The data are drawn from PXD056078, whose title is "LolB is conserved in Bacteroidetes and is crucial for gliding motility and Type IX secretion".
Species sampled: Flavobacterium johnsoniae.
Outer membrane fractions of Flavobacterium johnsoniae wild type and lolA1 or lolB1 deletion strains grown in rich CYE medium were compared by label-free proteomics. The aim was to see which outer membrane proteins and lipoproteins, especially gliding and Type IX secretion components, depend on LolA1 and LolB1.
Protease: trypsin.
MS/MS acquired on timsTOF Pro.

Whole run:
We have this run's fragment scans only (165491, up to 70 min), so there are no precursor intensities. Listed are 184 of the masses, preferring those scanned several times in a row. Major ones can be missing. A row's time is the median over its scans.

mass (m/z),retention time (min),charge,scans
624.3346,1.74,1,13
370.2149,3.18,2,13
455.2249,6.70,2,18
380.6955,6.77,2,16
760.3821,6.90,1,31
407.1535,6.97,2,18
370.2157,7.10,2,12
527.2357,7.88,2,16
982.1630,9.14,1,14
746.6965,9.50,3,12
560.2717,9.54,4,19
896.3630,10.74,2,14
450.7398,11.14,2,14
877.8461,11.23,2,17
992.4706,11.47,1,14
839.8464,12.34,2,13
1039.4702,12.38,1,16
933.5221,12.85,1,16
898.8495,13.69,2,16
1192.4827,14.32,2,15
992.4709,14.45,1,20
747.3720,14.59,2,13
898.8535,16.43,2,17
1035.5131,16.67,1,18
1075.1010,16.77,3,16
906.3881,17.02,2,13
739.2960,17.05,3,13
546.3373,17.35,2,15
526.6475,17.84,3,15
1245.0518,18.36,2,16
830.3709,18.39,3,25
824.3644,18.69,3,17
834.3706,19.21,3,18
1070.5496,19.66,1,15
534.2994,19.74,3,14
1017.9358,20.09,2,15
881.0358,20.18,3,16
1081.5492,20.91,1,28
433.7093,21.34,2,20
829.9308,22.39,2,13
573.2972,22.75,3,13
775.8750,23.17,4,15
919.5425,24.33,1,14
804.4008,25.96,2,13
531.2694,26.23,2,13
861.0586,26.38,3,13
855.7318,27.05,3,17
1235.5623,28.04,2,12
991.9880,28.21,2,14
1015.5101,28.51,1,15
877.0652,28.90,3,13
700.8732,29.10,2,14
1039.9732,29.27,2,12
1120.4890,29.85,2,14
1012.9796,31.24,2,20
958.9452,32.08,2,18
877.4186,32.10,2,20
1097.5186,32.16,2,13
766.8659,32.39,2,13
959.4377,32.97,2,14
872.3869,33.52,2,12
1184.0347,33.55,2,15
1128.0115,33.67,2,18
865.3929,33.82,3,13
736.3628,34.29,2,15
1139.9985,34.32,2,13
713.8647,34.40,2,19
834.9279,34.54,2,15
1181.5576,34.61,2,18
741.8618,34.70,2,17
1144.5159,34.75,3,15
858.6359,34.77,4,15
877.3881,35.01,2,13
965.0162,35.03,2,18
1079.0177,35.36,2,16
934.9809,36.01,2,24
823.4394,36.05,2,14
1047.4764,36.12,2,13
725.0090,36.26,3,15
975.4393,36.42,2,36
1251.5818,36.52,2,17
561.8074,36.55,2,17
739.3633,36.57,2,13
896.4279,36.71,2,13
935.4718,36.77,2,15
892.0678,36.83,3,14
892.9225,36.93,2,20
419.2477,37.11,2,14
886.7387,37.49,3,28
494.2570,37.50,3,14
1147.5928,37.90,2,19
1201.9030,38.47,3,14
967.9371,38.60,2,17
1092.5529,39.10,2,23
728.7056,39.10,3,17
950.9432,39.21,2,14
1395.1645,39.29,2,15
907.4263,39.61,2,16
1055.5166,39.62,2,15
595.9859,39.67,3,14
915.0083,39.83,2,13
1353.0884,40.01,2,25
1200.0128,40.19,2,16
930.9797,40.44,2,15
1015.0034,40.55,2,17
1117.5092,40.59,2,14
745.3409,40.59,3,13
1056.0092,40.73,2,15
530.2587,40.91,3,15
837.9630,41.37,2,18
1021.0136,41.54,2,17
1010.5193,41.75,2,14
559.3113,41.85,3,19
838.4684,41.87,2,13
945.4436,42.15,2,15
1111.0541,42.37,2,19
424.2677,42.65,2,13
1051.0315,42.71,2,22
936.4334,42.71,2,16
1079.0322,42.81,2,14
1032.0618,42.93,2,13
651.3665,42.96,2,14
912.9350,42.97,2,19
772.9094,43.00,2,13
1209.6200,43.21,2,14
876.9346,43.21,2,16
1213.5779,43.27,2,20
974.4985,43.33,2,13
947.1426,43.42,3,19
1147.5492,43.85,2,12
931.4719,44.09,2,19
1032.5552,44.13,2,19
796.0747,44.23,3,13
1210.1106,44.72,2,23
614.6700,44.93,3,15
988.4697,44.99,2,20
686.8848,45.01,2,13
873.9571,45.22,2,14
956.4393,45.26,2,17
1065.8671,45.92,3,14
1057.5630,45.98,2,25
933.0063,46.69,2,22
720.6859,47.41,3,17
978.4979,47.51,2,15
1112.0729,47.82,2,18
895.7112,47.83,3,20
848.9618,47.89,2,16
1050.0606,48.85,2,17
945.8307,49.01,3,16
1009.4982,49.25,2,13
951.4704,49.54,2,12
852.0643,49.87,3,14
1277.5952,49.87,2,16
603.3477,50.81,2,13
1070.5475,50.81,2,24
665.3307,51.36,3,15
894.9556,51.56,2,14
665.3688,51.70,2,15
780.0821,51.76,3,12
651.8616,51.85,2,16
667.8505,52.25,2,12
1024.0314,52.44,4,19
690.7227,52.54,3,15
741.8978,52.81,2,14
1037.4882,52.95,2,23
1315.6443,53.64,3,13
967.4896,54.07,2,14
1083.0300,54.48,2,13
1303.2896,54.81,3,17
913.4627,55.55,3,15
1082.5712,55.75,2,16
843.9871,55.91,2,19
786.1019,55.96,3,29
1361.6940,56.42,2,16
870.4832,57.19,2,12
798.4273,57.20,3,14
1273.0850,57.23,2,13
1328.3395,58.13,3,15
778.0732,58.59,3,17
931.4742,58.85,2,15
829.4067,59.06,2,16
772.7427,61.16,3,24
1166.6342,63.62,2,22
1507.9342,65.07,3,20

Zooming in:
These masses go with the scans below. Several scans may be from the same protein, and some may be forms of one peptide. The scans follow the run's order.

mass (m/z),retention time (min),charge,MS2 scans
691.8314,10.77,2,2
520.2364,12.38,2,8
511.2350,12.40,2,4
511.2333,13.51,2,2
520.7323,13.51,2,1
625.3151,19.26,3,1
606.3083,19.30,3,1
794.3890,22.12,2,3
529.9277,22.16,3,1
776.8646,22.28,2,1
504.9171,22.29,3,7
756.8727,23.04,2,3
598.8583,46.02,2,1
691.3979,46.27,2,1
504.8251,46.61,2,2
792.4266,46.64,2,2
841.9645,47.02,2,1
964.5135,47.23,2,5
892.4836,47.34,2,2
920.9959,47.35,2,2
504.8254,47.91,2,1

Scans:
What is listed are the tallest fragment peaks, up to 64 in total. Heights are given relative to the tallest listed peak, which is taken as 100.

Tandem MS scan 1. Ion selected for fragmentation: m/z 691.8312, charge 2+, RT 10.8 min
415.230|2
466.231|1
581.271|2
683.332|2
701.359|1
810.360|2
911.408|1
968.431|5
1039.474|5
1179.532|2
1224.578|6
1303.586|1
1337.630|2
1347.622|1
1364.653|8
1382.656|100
Possible sequences: {"GTK[Carbamidomethyl]AGTQTDFDGK": 0.85}
Interpreted peaks: 415.230 is b4, 466.231 is y4, 581.271 is b11-H2O(2+), 701.359 is b7, 810.360 is y7, 911.408 is y8, 968.431 is y9, 1039.474 is y10, 1179.532 is b11, 1224.578 is y11, 1382.656 is parent

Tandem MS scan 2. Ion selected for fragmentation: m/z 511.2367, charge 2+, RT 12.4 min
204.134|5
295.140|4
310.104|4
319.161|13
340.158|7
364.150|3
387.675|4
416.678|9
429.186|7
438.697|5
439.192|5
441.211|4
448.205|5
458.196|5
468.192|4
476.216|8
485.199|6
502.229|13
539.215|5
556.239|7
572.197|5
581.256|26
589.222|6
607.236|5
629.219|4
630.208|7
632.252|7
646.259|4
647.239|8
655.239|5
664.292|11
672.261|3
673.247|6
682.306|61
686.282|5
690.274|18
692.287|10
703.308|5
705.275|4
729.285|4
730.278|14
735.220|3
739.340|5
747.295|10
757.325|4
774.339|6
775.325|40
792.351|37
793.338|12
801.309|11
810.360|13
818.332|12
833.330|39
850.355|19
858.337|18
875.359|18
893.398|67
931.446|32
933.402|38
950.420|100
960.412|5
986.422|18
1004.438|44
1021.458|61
Possible sequences: {"AGT[Dehydrated]QTDFDGK": 0.85}
Interpreted peaks: 204.134 is y2, 319.161 is y3, 340.158 is b4, 364.150 is TDF internal, 438.697 is y8-NH3(2+), 441.211 is b5, 502.229 is parent-H2O(2+), 539.215 is b6-NH3, 556.239 is b6, 581.256 is y5, 664.292 is y6-H2O, 682.306 is y6, 686.282 is b7-NH3, 703.308 is b7, 792.351 is y7-H2O, 793.338 is y7-NH3, 801.309 is b8-NH3, 810.360 is y7, 818.332 is b8, 858.337 is b9-NH3, 875.359 is b9, 893.398 is y8, 933.402 is y9-NH3, 950.420 is y9, 1021.458 is parent

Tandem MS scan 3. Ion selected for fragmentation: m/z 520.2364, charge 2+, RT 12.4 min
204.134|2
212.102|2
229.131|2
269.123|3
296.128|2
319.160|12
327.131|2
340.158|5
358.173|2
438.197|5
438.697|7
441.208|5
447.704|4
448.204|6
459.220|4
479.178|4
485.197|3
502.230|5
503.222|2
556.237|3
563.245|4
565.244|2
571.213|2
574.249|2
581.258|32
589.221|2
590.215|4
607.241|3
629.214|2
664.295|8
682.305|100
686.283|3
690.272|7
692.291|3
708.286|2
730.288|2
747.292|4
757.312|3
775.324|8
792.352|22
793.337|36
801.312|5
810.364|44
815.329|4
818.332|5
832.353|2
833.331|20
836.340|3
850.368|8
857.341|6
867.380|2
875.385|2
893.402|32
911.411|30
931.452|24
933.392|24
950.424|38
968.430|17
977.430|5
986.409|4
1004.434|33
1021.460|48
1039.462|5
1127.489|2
Relative to scan 2, this peptide measures about 18.00 Da heavier. Recurring here: that scan's y2, y3, y5, y6 and y7. Moved by the same mass: that scan's b5 to 459.220, b6 to 574.249, b8 to 836.340, y8 to 911.411, y9 to 968.430.
Possible sequences: {"AGTQTDFDGK": 0.99}
Interpreted peaks: 204.134 is y2, 212.102 is b3-H2O, 319.160 is y3, 340.158 is b4-H2O, 358.173 is b4, 441.208 is b5-H2O, 459.220 is b5, 479.178 is TDFD internal, 556.237 is b6-H2O, 563.245 is y5-H2O, 574.249 is b6, 581.258 is y5, 664.295 is y6-H2O, 682.305 is y6, 792.352 is y7-H2O, 793.337 is y7-NH3, 810.364 is y7, 818.332 is b8-H2O, 836.340 is b8, 893.402 is y8-H2O, 911.411 is y8, 950.424 is y9-H2O, 968.430 is y9

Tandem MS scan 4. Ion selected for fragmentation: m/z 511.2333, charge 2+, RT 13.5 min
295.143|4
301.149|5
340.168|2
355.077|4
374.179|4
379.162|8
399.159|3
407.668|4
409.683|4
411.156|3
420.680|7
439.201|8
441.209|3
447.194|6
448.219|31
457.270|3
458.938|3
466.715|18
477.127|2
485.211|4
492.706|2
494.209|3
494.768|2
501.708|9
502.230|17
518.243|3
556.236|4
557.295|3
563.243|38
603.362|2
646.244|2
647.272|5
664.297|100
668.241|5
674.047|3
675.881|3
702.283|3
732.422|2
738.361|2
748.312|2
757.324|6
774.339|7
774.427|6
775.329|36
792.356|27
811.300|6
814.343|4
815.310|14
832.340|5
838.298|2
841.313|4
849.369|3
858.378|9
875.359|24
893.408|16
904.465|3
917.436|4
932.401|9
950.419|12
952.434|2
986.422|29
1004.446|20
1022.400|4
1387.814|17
The same precursor as scan 2. A modification may sit on another residue here, which would move the fragments between the two sites. Shared peaks include scan 2's b9, y8 and y9.
Possible sequences: {"AGTQTDFD[Dehydrated]GK": 0.85}
Interpreted peaks: 301.149 is y3, 340.168 is b4-H2O, 441.209 is b5-H2O, 448.219 is y4, 466.715 is y9-H2O(2+), 502.230 is parent-H2O(2+), 556.236 is b6-H2O, 563.243 is y5, 647.272 is y6-NH3, 664.297 is y6, 774.339 is y7-H2O, 775.329 is y7-NH3, 792.356 is y7, 875.359 is b9, 893.408 is y8, 932.401 is y9-H2O, 950.419 is y9

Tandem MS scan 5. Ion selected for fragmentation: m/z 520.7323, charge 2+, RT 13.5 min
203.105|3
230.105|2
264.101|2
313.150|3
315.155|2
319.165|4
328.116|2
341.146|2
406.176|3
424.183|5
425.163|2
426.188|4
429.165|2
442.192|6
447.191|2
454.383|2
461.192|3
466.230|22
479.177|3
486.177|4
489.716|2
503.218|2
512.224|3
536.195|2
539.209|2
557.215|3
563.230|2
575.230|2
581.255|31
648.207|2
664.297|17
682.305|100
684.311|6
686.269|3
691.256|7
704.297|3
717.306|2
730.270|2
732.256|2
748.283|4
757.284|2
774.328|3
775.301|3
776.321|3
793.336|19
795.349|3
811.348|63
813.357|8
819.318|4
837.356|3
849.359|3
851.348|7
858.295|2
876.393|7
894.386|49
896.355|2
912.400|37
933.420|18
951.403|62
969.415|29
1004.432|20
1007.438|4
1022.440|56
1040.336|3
Relative to scan 3, this peptide measures about 0.99 Da heavier. Shared peaks include that scan's y3, y5 and y6. Moved by the same mass: that scan's b6 to 575.230, y7 to 811.348, y8 to 912.400, y9 to 969.415.
Possible sequences: {"AGTQ[Deamidated]TDFDGK": 0.99}
Interpreted peaks: 319.165 is y3, 341.146 is b4-H2O, 406.176 is y7(2+), 442.192 is b5-H2O, 466.230 is y4, 479.177 is TDFD internal, 512.224 is parent-NH3(2+), 557.215 is b6-H2O, 575.230 is b6, 581.255 is y5, 664.297 is y6-H2O, 682.305 is y6, 704.297 is b7-H2O, 793.336 is y7-H2O, 811.348 is y7, 819.318 is b8-H2O, 894.386 is y8-H2O, 912.400 is y8, 951.403 is y9-H2O, 969.415 is y9

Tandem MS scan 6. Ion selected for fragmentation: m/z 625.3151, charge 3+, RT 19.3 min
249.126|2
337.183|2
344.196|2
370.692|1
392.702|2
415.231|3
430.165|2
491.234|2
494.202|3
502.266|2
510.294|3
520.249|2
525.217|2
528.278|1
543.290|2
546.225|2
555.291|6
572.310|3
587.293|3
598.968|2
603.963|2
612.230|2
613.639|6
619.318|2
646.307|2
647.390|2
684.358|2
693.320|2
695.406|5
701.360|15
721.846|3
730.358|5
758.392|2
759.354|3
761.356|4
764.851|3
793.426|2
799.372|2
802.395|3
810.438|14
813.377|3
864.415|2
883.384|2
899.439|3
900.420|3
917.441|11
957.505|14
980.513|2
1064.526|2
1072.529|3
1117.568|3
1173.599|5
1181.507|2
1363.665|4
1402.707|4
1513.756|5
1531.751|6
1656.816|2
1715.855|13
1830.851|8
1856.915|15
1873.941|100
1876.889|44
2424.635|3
Relative to scan 1, the neutral mass is about 491.28 Da heavier. The peaks in common include that scan's b4 and b7. Moved by the same mass: that scan's y4 to 957.505 (y8 here), y8 to 1402.707 (y12 here), y11 to 1715.855 (y15 here).
Possible sequences: {"GTK[Carbamidomethyl]AGTQTDFDGKYSIK": 0.70, "[Carbamidomethyl]-GTKAGTQTDFDGKYSIK": 0.15}
Interpreted peaks (best match): 344.196 is b3, 392.702 is b8-H2O(2+), 415.231 is b4, 510.294 is y4, 555.291 is b6-H2O, 587.293 is y10(2+), 619.318 is parent-H2O(3+), 693.320 is y12-NH3(2+), 695.406 is y6, 701.360 is b7, 721.846 is y13-NH3(2+), 730.358 is y13(2+), 799.372 is b15-NH3(2+), 802.395 is b8, 810.438 is y7, 864.415 is b16(2+), 899.439 is b9-H2O, 900.420 is b9-NH3, 917.441 is b9, 957.505 is y8, 1072.529 is y9, 1173.599 is y10, 1402.707 is y12, 1715.855 is y15, 1873.941 is parent

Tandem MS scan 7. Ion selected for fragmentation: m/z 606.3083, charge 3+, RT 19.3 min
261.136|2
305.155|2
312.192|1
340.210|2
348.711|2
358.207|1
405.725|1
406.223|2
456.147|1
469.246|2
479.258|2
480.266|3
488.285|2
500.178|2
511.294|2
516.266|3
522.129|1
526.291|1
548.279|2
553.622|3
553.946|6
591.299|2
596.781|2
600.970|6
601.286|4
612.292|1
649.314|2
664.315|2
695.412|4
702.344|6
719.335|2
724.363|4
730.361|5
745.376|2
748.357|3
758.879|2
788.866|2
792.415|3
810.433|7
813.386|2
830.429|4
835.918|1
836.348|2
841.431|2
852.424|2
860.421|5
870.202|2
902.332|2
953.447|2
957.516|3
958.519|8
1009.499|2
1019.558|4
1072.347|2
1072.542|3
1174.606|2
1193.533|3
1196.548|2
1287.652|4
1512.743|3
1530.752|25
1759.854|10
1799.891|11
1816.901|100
Possible sequences: {"GTKAGTQTDFDGKYSIK": 0.99}
Interpreted peaks: 358.207 is b4, 405.725 is y7(2+), 479.258 is y8(2+), 553.622 is y15(3+), 695.412 is y6, 730.361 is y13(2+), 745.376 is b8, 792.415 is y7-H2O, 810.433 is y7, 835.918 is b16(2+), 860.421 is b9, 957.516 is y8, 1072.542 is y9, 1512.743 is y14-H2O, 1530.752 is y14, 1759.854 is y16

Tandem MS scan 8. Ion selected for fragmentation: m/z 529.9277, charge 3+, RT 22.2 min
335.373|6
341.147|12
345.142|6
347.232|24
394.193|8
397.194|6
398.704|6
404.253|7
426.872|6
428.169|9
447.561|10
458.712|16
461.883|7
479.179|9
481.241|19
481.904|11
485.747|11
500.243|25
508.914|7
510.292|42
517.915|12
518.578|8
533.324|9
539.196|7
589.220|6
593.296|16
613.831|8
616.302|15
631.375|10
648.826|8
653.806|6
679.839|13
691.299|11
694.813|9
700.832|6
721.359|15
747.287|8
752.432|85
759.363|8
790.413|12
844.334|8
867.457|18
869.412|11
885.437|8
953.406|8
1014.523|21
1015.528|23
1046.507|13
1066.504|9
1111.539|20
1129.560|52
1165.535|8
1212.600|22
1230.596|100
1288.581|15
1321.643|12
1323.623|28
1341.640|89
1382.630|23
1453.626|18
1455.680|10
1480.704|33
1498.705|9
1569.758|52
Relative to scan 3, this peptide measures about 548.30 Da heavier. Shifted by that mass: that scan's y2 to 752.432 (y6 here), y3 to 867.457 (y7 here), y5 to 1129.560 (y9 here), y6 to 1230.596 (y10 here).
Possible sequences: {"AGTQTDFDGK[Carbamidomethyl]YSIK": 0.75}
Interpreted peaks: 341.147 is b4-NH3, 345.142 is QTD internal, 347.232 is y3, 479.179 is TDFD internal, 510.292 is y4, 679.839 is y11(2+), 721.359 is y12-H2O(2+), 752.432 is y6, 867.457 is y7, 1014.523 is y8, 1015.528 is y8+i, 1111.539 is y9-H2O, 1129.560 is y9, 1212.600 is y10-H2O, 1230.596 is y10, 1341.640 is y11-NH3, 1498.705 is y13-H2O

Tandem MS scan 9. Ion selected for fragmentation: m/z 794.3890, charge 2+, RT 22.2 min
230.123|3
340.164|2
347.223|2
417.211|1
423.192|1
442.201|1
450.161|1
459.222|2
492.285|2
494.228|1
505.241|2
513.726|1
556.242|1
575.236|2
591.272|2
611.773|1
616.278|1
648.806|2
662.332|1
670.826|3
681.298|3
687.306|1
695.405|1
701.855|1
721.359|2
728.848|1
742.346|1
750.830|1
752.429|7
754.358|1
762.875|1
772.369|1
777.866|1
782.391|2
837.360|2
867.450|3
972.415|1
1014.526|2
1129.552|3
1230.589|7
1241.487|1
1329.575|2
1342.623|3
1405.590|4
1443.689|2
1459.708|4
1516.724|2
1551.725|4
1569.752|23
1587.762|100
Relative to scan 3, this peptide measures about 548.31 Da heavier. Shared peaks include that scan's b5. Shifted by that mass: that scan's y2 to 752.429 (y6 here), y3 to 867.450 (y7 here), y5 to 1129.552 (y9 here), y6 to 1230.589 (y10 here), y8 to 1459.708 (y12 here).
Possible sequences: {"AGTQTDFDGK[Carbamidomethyl]YSIK": 0.70}
Interpreted peaks: 340.164 is b4-H2O, 347.223 is y3, 442.201 is b5-NH3, 459.222 is b5, 492.285 is y4-H2O, 505.241 is FDGK[Carbamidomethyl] internal, 556.242 is b6-H2O, 670.826 is y11-H2O(2+), 695.405 is y5, 721.359 is y12-H2O(2+), 752.429 is y6, 867.450 is y7, 1014.526 is y8, 1129.552 is y9, 1230.589 is y10, 1459.708 is y12, 1516.724 is y13, 1587.762 is parent

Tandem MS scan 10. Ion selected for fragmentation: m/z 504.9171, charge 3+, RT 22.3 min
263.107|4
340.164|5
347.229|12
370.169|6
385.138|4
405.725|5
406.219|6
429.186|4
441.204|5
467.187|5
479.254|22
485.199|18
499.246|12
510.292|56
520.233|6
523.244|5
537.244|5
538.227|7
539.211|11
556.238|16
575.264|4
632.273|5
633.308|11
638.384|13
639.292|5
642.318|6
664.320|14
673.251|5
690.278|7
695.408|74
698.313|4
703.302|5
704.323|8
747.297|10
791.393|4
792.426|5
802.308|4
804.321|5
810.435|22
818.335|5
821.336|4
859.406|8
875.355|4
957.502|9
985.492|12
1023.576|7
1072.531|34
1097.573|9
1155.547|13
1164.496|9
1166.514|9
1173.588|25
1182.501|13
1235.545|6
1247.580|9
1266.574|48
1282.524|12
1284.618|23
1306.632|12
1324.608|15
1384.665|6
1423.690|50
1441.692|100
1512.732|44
Compared with scan 2, the neutral mass is about 491.27 Da heavier. Recurring here: scan 2's b4, b5, b6, b7, b8 and b9. Shifted by that mass: that scan's y2 to 695.408 (y6 here), y3 to 810.435 (y7 here), y5 to 1072.531 (y9 here), y6 to 1173.588 (y10 here), y8 to 1384.665 (y12 here).
Possible sequences: {"AGT[Dehydrated]QTDFDGKYSIK": 0.60, "AGTQT[Dehydrated]DFDGKYSIK": 0.20}
Interpreted peaks (best match): 340.164 is b4, 347.229 is y3, 370.169 is GT[Dehydrated]QT internal, 405.725 is y7(2+), 441.204 is b5, 479.254 is y8(2+), 499.246 is parent-NH3(3+), 510.292 is y4, 538.227 is b6-H2O, 539.211 is b6-NH3, 556.238 is b6, 638.384 is y5, 642.318 is y11-H2O(2+), 695.408 is y6, 703.302 is b7, 792.426 is y7-H2O, 810.435 is y7, 818.335 is b8, 875.355 is b9, 957.502 is y8, 1072.531 is y9, 1155.547 is y10-H2O, 1166.514 is b11, 1173.588 is y10, 1235.545 is b12-H2O, 1284.618 is y11-NH3, 1384.665 is y12, 1423.690 is y13-H2O, 1441.692 is y13, 1512.732 is parent

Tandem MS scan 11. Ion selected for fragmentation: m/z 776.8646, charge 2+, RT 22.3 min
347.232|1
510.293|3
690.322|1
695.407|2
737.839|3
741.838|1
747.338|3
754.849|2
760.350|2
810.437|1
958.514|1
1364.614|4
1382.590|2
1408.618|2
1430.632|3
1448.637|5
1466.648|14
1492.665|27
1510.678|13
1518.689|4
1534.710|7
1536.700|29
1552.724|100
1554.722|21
Possible sequences: {"AGTQTDFDGKYSIK and a sodium ion in place of a proton (+21.982 Da), position not fixed by the fragments": 0.40}
Interpreted peaks: 347.232 is y3, 510.293 is y4, 695.407 is y6, 810.437 is y7, 1552.724 is parent

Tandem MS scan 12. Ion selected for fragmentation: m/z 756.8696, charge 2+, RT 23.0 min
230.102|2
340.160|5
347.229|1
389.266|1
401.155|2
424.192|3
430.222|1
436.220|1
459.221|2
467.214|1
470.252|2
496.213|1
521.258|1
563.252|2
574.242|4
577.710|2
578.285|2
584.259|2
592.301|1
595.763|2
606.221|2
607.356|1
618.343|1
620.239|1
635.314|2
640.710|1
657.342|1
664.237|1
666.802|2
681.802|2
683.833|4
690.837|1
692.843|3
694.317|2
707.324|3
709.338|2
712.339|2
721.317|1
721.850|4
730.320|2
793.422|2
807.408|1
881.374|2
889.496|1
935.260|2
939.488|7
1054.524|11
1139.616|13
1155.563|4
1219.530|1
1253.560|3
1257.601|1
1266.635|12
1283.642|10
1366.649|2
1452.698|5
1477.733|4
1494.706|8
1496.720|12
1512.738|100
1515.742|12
Compared with scan 4, the neutral mass is about 491.27 Da heavier. Moved by the same mass: scan 4's b9 to 1366.649 (b13 here), y4 to 939.488 (y8 here), y5 to 1054.524 (y9 here), y6 to 1155.563 (y10 here), y7 to 1283.642 (y11 here).
Possible sequences: {"AGTQTDFD[Dehydrated]GKYSIK": 0.75, "AGTQTDFDGKYS[Dehydrated]IK": 0.10}
Interpreted peaks (best match): 340.160 is b4-H2O, 347.229 is y3, 436.220 is GKYS internal, 459.221 is b5, 470.252 is y8(2+), 574.242 is b6, 578.285 is y10(2+), 683.833 is y12-H2O(2+), 692.843 is y12(2+), 712.339 is y13-H2O(2+), 721.317 is b7, 939.488 is y8, 1054.524 is y9, 1155.563 is y10, 1253.560 is b12, 1283.642 is y11, 1366.649 is b13, 1512.738 is parent

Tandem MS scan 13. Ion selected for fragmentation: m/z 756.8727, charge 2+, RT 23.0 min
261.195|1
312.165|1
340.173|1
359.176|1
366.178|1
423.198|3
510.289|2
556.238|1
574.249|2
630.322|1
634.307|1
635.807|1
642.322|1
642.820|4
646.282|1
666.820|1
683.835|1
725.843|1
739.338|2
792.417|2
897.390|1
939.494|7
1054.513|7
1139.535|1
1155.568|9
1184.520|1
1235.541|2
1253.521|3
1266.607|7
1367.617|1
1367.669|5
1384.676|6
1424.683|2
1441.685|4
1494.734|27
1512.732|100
Possible sequences: {"AGTQTDFDGKYS[Dehydrated]IK": 0.45, "AGTQTDFD[Dehydrated]GKYSIK": 0.40}
Interpreted peaks (best match): 556.238 is b6-H2O, 574.249 is b6, 642.322 is y11(2+), 683.835 is y12-H2O(2+), 792.417 is y7, 939.494 is y8, 1054.513 is y9, 1155.568 is y10, 1184.520 is b11, 1235.541 is b12-H2O, 1253.521 is b12, 1266.607 is y11-NH3, 1367.669 is y12-NH3, 1384.676 is y12, 1424.683 is y13-NH3, 1441.685 is y13, 1512.732 is parent

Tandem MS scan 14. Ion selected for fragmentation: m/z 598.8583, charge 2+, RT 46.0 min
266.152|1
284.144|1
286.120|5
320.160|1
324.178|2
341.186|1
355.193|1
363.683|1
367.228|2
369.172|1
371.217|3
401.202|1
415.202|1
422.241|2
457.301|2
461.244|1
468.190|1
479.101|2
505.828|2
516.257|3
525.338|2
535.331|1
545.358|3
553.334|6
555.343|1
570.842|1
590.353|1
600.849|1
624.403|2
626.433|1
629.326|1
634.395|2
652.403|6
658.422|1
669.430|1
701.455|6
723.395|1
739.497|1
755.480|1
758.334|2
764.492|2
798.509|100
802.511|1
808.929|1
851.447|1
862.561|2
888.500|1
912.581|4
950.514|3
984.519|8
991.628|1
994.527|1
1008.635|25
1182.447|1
Possible sequences: {"GMPLPGVSVLVK": 0.75}
Interpreted peaks: 286.120 is b3, 545.358 is y5, 553.334 is PGVSVL internal, 590.353 is parent-NH3(2+), 626.433 is y6-H2O, 701.455 is y7, 798.509 is y8, 991.628 is y10-NH3, 1008.635 is y10

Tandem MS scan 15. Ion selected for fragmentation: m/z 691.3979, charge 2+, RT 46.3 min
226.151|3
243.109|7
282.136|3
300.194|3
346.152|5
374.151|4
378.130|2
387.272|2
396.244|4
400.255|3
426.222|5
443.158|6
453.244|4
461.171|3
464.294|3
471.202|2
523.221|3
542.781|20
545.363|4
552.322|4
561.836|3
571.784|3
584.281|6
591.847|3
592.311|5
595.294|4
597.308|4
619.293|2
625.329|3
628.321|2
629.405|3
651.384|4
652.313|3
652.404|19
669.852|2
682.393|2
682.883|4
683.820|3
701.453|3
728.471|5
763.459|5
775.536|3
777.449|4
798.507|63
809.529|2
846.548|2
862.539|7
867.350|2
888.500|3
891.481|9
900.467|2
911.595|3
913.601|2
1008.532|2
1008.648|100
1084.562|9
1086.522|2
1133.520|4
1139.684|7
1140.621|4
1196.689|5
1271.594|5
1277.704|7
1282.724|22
Possible sequences: {"NAGMPLPGVSVLVK": 0.99}
Interpreted peaks: 243.109 is b3, 300.194 is SVL internal, 346.152 is a4, 374.151 is b4, 471.202 is b5, 545.363 is y5, 561.836 is y11-NH3(2+), 584.281 is b6, 682.393 is parent-H2O(2+), 682.883 is parent-NH3(2+), 701.453 is y7, 798.507 is y8, 911.595 is y9, 1008.648 is y10, 1139.684 is y11, 1196.689 is y12

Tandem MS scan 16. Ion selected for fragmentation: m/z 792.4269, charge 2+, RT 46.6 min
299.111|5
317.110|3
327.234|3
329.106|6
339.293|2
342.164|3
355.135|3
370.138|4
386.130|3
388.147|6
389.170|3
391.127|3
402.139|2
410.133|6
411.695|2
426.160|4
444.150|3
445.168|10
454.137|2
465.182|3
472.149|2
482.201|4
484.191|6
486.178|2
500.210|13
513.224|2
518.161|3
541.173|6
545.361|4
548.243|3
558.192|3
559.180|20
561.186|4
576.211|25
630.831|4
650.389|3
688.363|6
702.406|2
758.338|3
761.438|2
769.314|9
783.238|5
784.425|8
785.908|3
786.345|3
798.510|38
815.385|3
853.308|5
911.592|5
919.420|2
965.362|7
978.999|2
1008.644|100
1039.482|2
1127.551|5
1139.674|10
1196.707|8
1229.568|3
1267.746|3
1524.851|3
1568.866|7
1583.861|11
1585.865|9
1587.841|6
Compared with scan 15, the neutral mass is about 202.06 Da heavier. The peaks in common include scan 15's y5, y8, y9, y10, y11 and y12. Shifted by that mass: that scan's b3 to 445.168 (b5 here), b4 to 576.211 (b6 here), b6 to 786.345 (b8 here).
Possible sequences: {"SDNAGMPLPGVSVLVK": 0.90}
Interpreted peaks: 317.110 is b3, 370.138 is b4-H2O, 388.147 is b4, 445.168 is b5, 545.361 is y5, 558.192 is b6-H2O, 559.180 is b6-NH3, 576.211 is b6, 769.314 is b8-NH3, 786.345 is b8, 798.510 is y8, 911.592 is y9, 1008.644 is y10, 1039.482 is b11, 1139.674 is y11, 1196.707 is y12, 1267.746 is y13

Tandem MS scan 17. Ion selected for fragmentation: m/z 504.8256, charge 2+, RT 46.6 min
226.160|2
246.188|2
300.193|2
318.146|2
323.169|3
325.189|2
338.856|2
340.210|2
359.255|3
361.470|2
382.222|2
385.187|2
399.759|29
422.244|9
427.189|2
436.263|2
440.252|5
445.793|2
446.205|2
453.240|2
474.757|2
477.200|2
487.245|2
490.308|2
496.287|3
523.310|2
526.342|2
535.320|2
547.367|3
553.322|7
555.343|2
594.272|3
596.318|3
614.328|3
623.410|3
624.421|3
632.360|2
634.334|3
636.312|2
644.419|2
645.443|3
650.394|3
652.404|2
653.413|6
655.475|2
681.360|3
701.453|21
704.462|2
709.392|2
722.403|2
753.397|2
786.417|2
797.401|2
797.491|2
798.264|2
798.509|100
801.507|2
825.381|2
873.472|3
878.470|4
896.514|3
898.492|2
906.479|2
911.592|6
Possible sequences: {"PLPGVSVLVK": 0.35}
Interpreted peaks: 300.193 is SVL internal, 399.759 is y8(2+), 440.252 is PGVSV internal, 650.394 is b7, 701.453 is y7, 798.509 is y8, 911.592 is y9

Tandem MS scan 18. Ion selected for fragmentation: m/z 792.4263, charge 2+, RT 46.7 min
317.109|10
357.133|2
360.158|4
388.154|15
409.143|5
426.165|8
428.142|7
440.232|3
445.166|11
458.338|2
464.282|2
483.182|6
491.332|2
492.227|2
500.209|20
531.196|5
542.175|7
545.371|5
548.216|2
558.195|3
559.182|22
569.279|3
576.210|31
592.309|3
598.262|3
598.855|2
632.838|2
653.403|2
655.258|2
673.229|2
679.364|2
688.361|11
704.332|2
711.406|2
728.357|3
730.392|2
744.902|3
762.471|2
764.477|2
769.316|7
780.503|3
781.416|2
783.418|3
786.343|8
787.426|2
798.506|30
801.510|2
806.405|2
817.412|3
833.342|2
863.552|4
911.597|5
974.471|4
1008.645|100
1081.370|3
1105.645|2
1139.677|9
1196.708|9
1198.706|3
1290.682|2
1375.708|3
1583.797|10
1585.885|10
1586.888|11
Same precursor as scan 16 and at about the same time. Shared peaks include that scan's b6, b8, y5, y8, y9, y10, y11 and y12.
Possible sequences: {"SDNAGMPLPGVSVLVK": 0.99}
Interpreted peaks: 317.109 is b3, 388.154 is b4, 428.142 is b5-NH3, 445.166 is b5, 458.338 is y4, 545.371 is y5, 548.216 is a6, 558.195 is b6-H2O, 559.182 is b6-NH3, 576.210 is b6, 598.855 is y12(2+), 655.258 is b7-H2O, 769.316 is b8-NH3, 780.503 is y8-H2O, 783.418 is parent-H2O(2+), 786.343 is b8, 798.506 is y8, 911.597 is y9, 1008.645 is y10, 1139.677 is y11, 1196.708 is y12

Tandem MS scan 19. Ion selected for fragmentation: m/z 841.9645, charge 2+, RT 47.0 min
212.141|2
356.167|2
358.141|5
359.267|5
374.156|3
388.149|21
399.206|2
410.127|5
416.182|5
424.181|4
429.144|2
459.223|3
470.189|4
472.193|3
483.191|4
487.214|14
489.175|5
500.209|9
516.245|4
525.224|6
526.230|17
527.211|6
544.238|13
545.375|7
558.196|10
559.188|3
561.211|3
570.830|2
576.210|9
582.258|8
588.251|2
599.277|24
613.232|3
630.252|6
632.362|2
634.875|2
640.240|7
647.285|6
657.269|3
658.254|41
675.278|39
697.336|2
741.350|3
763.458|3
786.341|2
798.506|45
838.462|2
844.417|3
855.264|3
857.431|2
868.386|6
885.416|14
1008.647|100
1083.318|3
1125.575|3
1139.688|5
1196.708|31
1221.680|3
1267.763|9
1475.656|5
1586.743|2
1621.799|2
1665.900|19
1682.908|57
Against scan 16, this peptide measures about 99.08 Da heavier. The peaks in common include scan 16's y8, y10, y11, y12 and y13. Shifted by that mass: scan 16's b3 to 416.182 (b4 here), b4 to 487.214 (b5 here), b5 to 544.238 (b6 here), b6 to 675.278 (b7 here), b8 to 885.416 (b9 here).
Possible sequences: {"VSDNAGMPLPGVSVLVK": 0.90}
Interpreted peaks: 359.267 is y3, 388.149 is SDNA internal, 399.206 is GMPL internal, 416.182 is b4, 459.223 is a5, 470.189 is b5-NH3, 487.214 is b5, 516.245 is a6, 526.230 is b6-H2O, 527.211 is b6-NH3, 544.238 is b6, 545.375 is y5, 647.285 is a7, 657.269 is b7-H2O, 658.254 is b7-NH3, 675.278 is b7, 798.506 is y8, 868.386 is b9-NH3, 885.416 is b9, 1008.647 is y10, 1139.688 is y11, 1196.708 is y12, 1267.763 is y13, 1682.908 is parent

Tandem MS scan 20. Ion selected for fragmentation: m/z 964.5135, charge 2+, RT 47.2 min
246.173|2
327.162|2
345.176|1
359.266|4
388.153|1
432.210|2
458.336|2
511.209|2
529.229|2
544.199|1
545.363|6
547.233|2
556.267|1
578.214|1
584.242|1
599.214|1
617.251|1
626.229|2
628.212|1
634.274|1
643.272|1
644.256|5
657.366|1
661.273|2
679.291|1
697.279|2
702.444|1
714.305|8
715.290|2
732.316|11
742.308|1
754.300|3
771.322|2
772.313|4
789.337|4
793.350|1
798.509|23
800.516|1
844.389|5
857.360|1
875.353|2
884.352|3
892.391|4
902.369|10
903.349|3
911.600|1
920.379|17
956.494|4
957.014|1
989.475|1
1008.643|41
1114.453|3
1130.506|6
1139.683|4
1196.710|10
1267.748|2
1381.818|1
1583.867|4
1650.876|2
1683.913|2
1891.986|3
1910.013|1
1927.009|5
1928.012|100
Compared with scan 19, this peptide measures about 245.10 Da heavier. Recurring here: scan 19's y3, y5, y8, y10, y11, y12 and y13. Moved by the same mass: that scan's b4 to 661.273 (b7 here), b5 to 732.316 (b8 here), b6 to 789.337 (b9 here), b7 to 920.379 (b10 here), b9 to 1130.506 (b12 here).
Possible sequences: {"SGTVSDNAGMPLPGVSVLVK": 0.99}
Interpreted peaks: 327.162 is b4-H2O, 345.176 is b4, 359.266 is y3, 432.210 is b5, 458.336 is y4, 529.229 is b6-H2O, 545.363 is y5, 547.233 is b6, 643.272 is b7-H2O, 644.256 is b7-NH3, 661.273 is b7, 714.305 is b8-H2O, 715.290 is b8-NH3, 732.316 is b8, 771.322 is b9-H2O, 772.313 is b9-NH3, 789.337 is b9, 798.509 is y8, 902.369 is b10-H2O, 903.349 is b10-NH3, 911.600 is y9, 920.379 is b10, 1008.643 is y10, 1130.506 is b12, 1139.683 is y11, 1196.710 is y12, 1267.748 is y13, 1583.867 is y16, 1928.012 is parent

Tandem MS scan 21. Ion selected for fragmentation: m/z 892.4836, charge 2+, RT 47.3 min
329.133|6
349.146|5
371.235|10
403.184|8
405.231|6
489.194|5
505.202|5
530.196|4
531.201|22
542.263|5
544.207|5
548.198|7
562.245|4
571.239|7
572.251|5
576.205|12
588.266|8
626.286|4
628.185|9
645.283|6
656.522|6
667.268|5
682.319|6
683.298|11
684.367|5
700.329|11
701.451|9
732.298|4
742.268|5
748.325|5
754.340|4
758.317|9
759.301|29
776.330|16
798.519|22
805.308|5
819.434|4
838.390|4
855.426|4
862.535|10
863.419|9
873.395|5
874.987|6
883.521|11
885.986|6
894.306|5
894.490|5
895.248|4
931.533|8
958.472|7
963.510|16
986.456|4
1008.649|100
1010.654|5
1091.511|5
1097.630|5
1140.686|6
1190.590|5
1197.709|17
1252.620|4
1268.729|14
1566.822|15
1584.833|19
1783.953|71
Against scan 19, this peptide measures about 101.04 Da heavier. The peaks in common include scan 19's y8 and y10. Moved by the same mass: that scan's b5 to 588.266 (b6 here), b6 to 645.283 (b7 here), b7 to 776.330 (b8 here), b9 to 986.456 (b10 here).
Possible sequences: {"TVSDNAGMPLPGVSVLVK": 0.90}
Interpreted peaks: 403.184 is b4, 571.239 is b6-NH3, 588.266 is b6, 645.283 is b7, 701.451 is y7, 758.317 is b8-H2O, 759.301 is b8-NH3, 776.330 is b8, 798.519 is y8, 958.472 is a10, 986.456 is b10, 1008.649 is y10, 1566.822 is y16-NH3

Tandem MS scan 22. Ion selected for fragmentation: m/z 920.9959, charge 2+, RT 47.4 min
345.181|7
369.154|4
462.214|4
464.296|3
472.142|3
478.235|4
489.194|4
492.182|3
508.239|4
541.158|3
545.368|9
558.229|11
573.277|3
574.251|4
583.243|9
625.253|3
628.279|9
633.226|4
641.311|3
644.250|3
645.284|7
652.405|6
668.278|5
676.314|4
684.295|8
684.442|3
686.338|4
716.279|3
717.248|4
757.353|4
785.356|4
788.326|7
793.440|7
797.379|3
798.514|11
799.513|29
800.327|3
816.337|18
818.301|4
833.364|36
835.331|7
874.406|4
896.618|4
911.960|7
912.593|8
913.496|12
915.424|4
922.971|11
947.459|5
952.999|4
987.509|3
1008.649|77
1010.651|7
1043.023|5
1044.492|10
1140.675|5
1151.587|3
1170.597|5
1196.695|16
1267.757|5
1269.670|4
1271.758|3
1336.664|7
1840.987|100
Compared with scan 21, the neutral mass is about 57.02 Da heavier. Shared peaks include scan 21's y8 and y10. Moved by the same mass: that scan's b6 to 645.284 (b7 here), b8 to 833.364 (b9 here).
Possible sequences: {"GTVSDNAGMPLPGVSVLVK": 0.90}
Interpreted peaks: 345.181 is b4, 545.368 is y5, 574.251 is b6, 645.284 is b7, 684.295 is b8-H2O, 684.442 is y7-NH3, 798.514 is y8, 816.337 is b9-NH3, 833.364 is b9, 1008.649 is y10, 1196.695 is y12, 1267.757 is y13, 1840.987 is parent

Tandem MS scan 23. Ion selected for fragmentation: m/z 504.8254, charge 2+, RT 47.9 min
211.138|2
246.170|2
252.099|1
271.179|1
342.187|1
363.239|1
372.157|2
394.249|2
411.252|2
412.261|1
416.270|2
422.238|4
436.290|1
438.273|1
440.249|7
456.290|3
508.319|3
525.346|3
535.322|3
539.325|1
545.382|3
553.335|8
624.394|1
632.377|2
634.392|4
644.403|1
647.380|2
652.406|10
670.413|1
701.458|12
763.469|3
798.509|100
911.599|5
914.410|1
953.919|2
Against scan 15, this peptide measures about 373.15 Da lighter. Shared peaks include that scan's y7, y8 and y9.
Possible sequences: {"PLPGVSVLVK": 0.70}
Interpreted peaks: 440.249 is PGVSV internal, 553.335 is PGVSVL internal, 632.377 is b7-H2O, 701.458 is y7, 763.469 is b8, 798.509 is y8, 911.599 is y9

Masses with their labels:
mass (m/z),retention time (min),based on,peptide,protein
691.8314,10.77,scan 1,GTK[Carbamidomethyl]AGTQTDFDGK,SusC-like TonB-dependent receptor (A5FMY7)
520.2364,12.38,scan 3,AGTQTDFDGK,SusC-like TonB-dependent receptor (A5FMY7)
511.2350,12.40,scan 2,AGT[Dehydrated]QTDFDGK,SusC-like TonB-dependent receptor (A5FMY7)
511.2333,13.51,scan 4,AGTQTDFD[Dehydrated]GK,SusC-like TonB-dependent receptor (A5FMY7)
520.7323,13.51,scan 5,AGTQ[Deamidated]TDFDGK,SusC-like TonB-dependent receptor (A5FMY7)
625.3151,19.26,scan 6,GTK[Carbamidomethyl]AGTQTDFDGKYSIK (site uncertain),SusC-like TonB-dependent receptor (A5FMY7)
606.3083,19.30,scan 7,GTKAGTQTDFDGKYSIK,SusC-like TonB-dependent receptor (A5FMY7)
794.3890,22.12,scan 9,AGTQTDFDGK[Carbamidomethyl]YSIK (uncertain),"SusC-like TonB-dependent receptor (A5FMY7), if the peptide is right"
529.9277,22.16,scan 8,AGTQTDFDGK[Carbamidomethyl]YSIK (uncertain),"SusC-like TonB-dependent receptor (A5FMY7), if the peptide is right"
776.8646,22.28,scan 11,AGTQTDFDGKYSIK with a sodium ion in place of a proton (+21.982 Da) (unlocalised) (only a guess),"SusC-like TonB-dependent receptor (A5FMY7), if the peptide is right"
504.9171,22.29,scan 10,AGT[Dehydrated]QTDFDGKYSIK (site uncertain),SusC-like TonB-dependent receptor (A5FMY7)
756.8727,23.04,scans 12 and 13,AGTQTDFD[Dehydrated]GKYSIK (site uncertain),SusC-like TonB-dependent receptor (A5FMY7)
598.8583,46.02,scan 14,GMPLPGVSVLVK (uncertain),"SusC-like TonB-dependent receptor (A5FMY7), if the peptide is right"
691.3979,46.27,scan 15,NAGMPLPGVSVLVK,SusC-like TonB-dependent receptor (A5FMY7)
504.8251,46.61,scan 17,PLPGVSVLVK (only a guess),"SusC-like TonB-dependent receptor (A5FMY7), if the peptide is right"
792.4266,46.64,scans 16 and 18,SDNAGMPLPGVSVLVK,SusC-like TonB-dependent receptor (A5FMY7)
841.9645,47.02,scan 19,VSDNAGMPLPGVSVLVK,SusC-like TonB-dependent receptor (A5FMY7)
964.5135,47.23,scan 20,SGTVSDNAGMPLPGVSVLVK,SusC-like TonB-dependent receptor (A5FMY7)
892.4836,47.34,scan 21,TVSDNAGMPLPGVSVLVK,SusC-like TonB-dependent receptor (A5FMY7)
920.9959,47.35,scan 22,GTVSDNAGMPLPGVSVLVK,SusC-like TonB-dependent receptor (A5FMY7)
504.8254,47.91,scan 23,PLPGVSVLVK (uncertain),"SusC-like TonB-dependent receptor (A5FMY7), if the peptide is right"

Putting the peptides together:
- Scans 1, 2, 3, 4, 5, 6, 7, 10, 12, 13, 15, 16, 18, 19, 20, 21 and 22: 10 peptides of SusC-like TonB-dependent receptor (Fjoh_0403, A5FMY7). These scans cover residues 28-64 of its 1083 residues. Scans 8, 9, 11, 14, 17 and 23 may belong here too.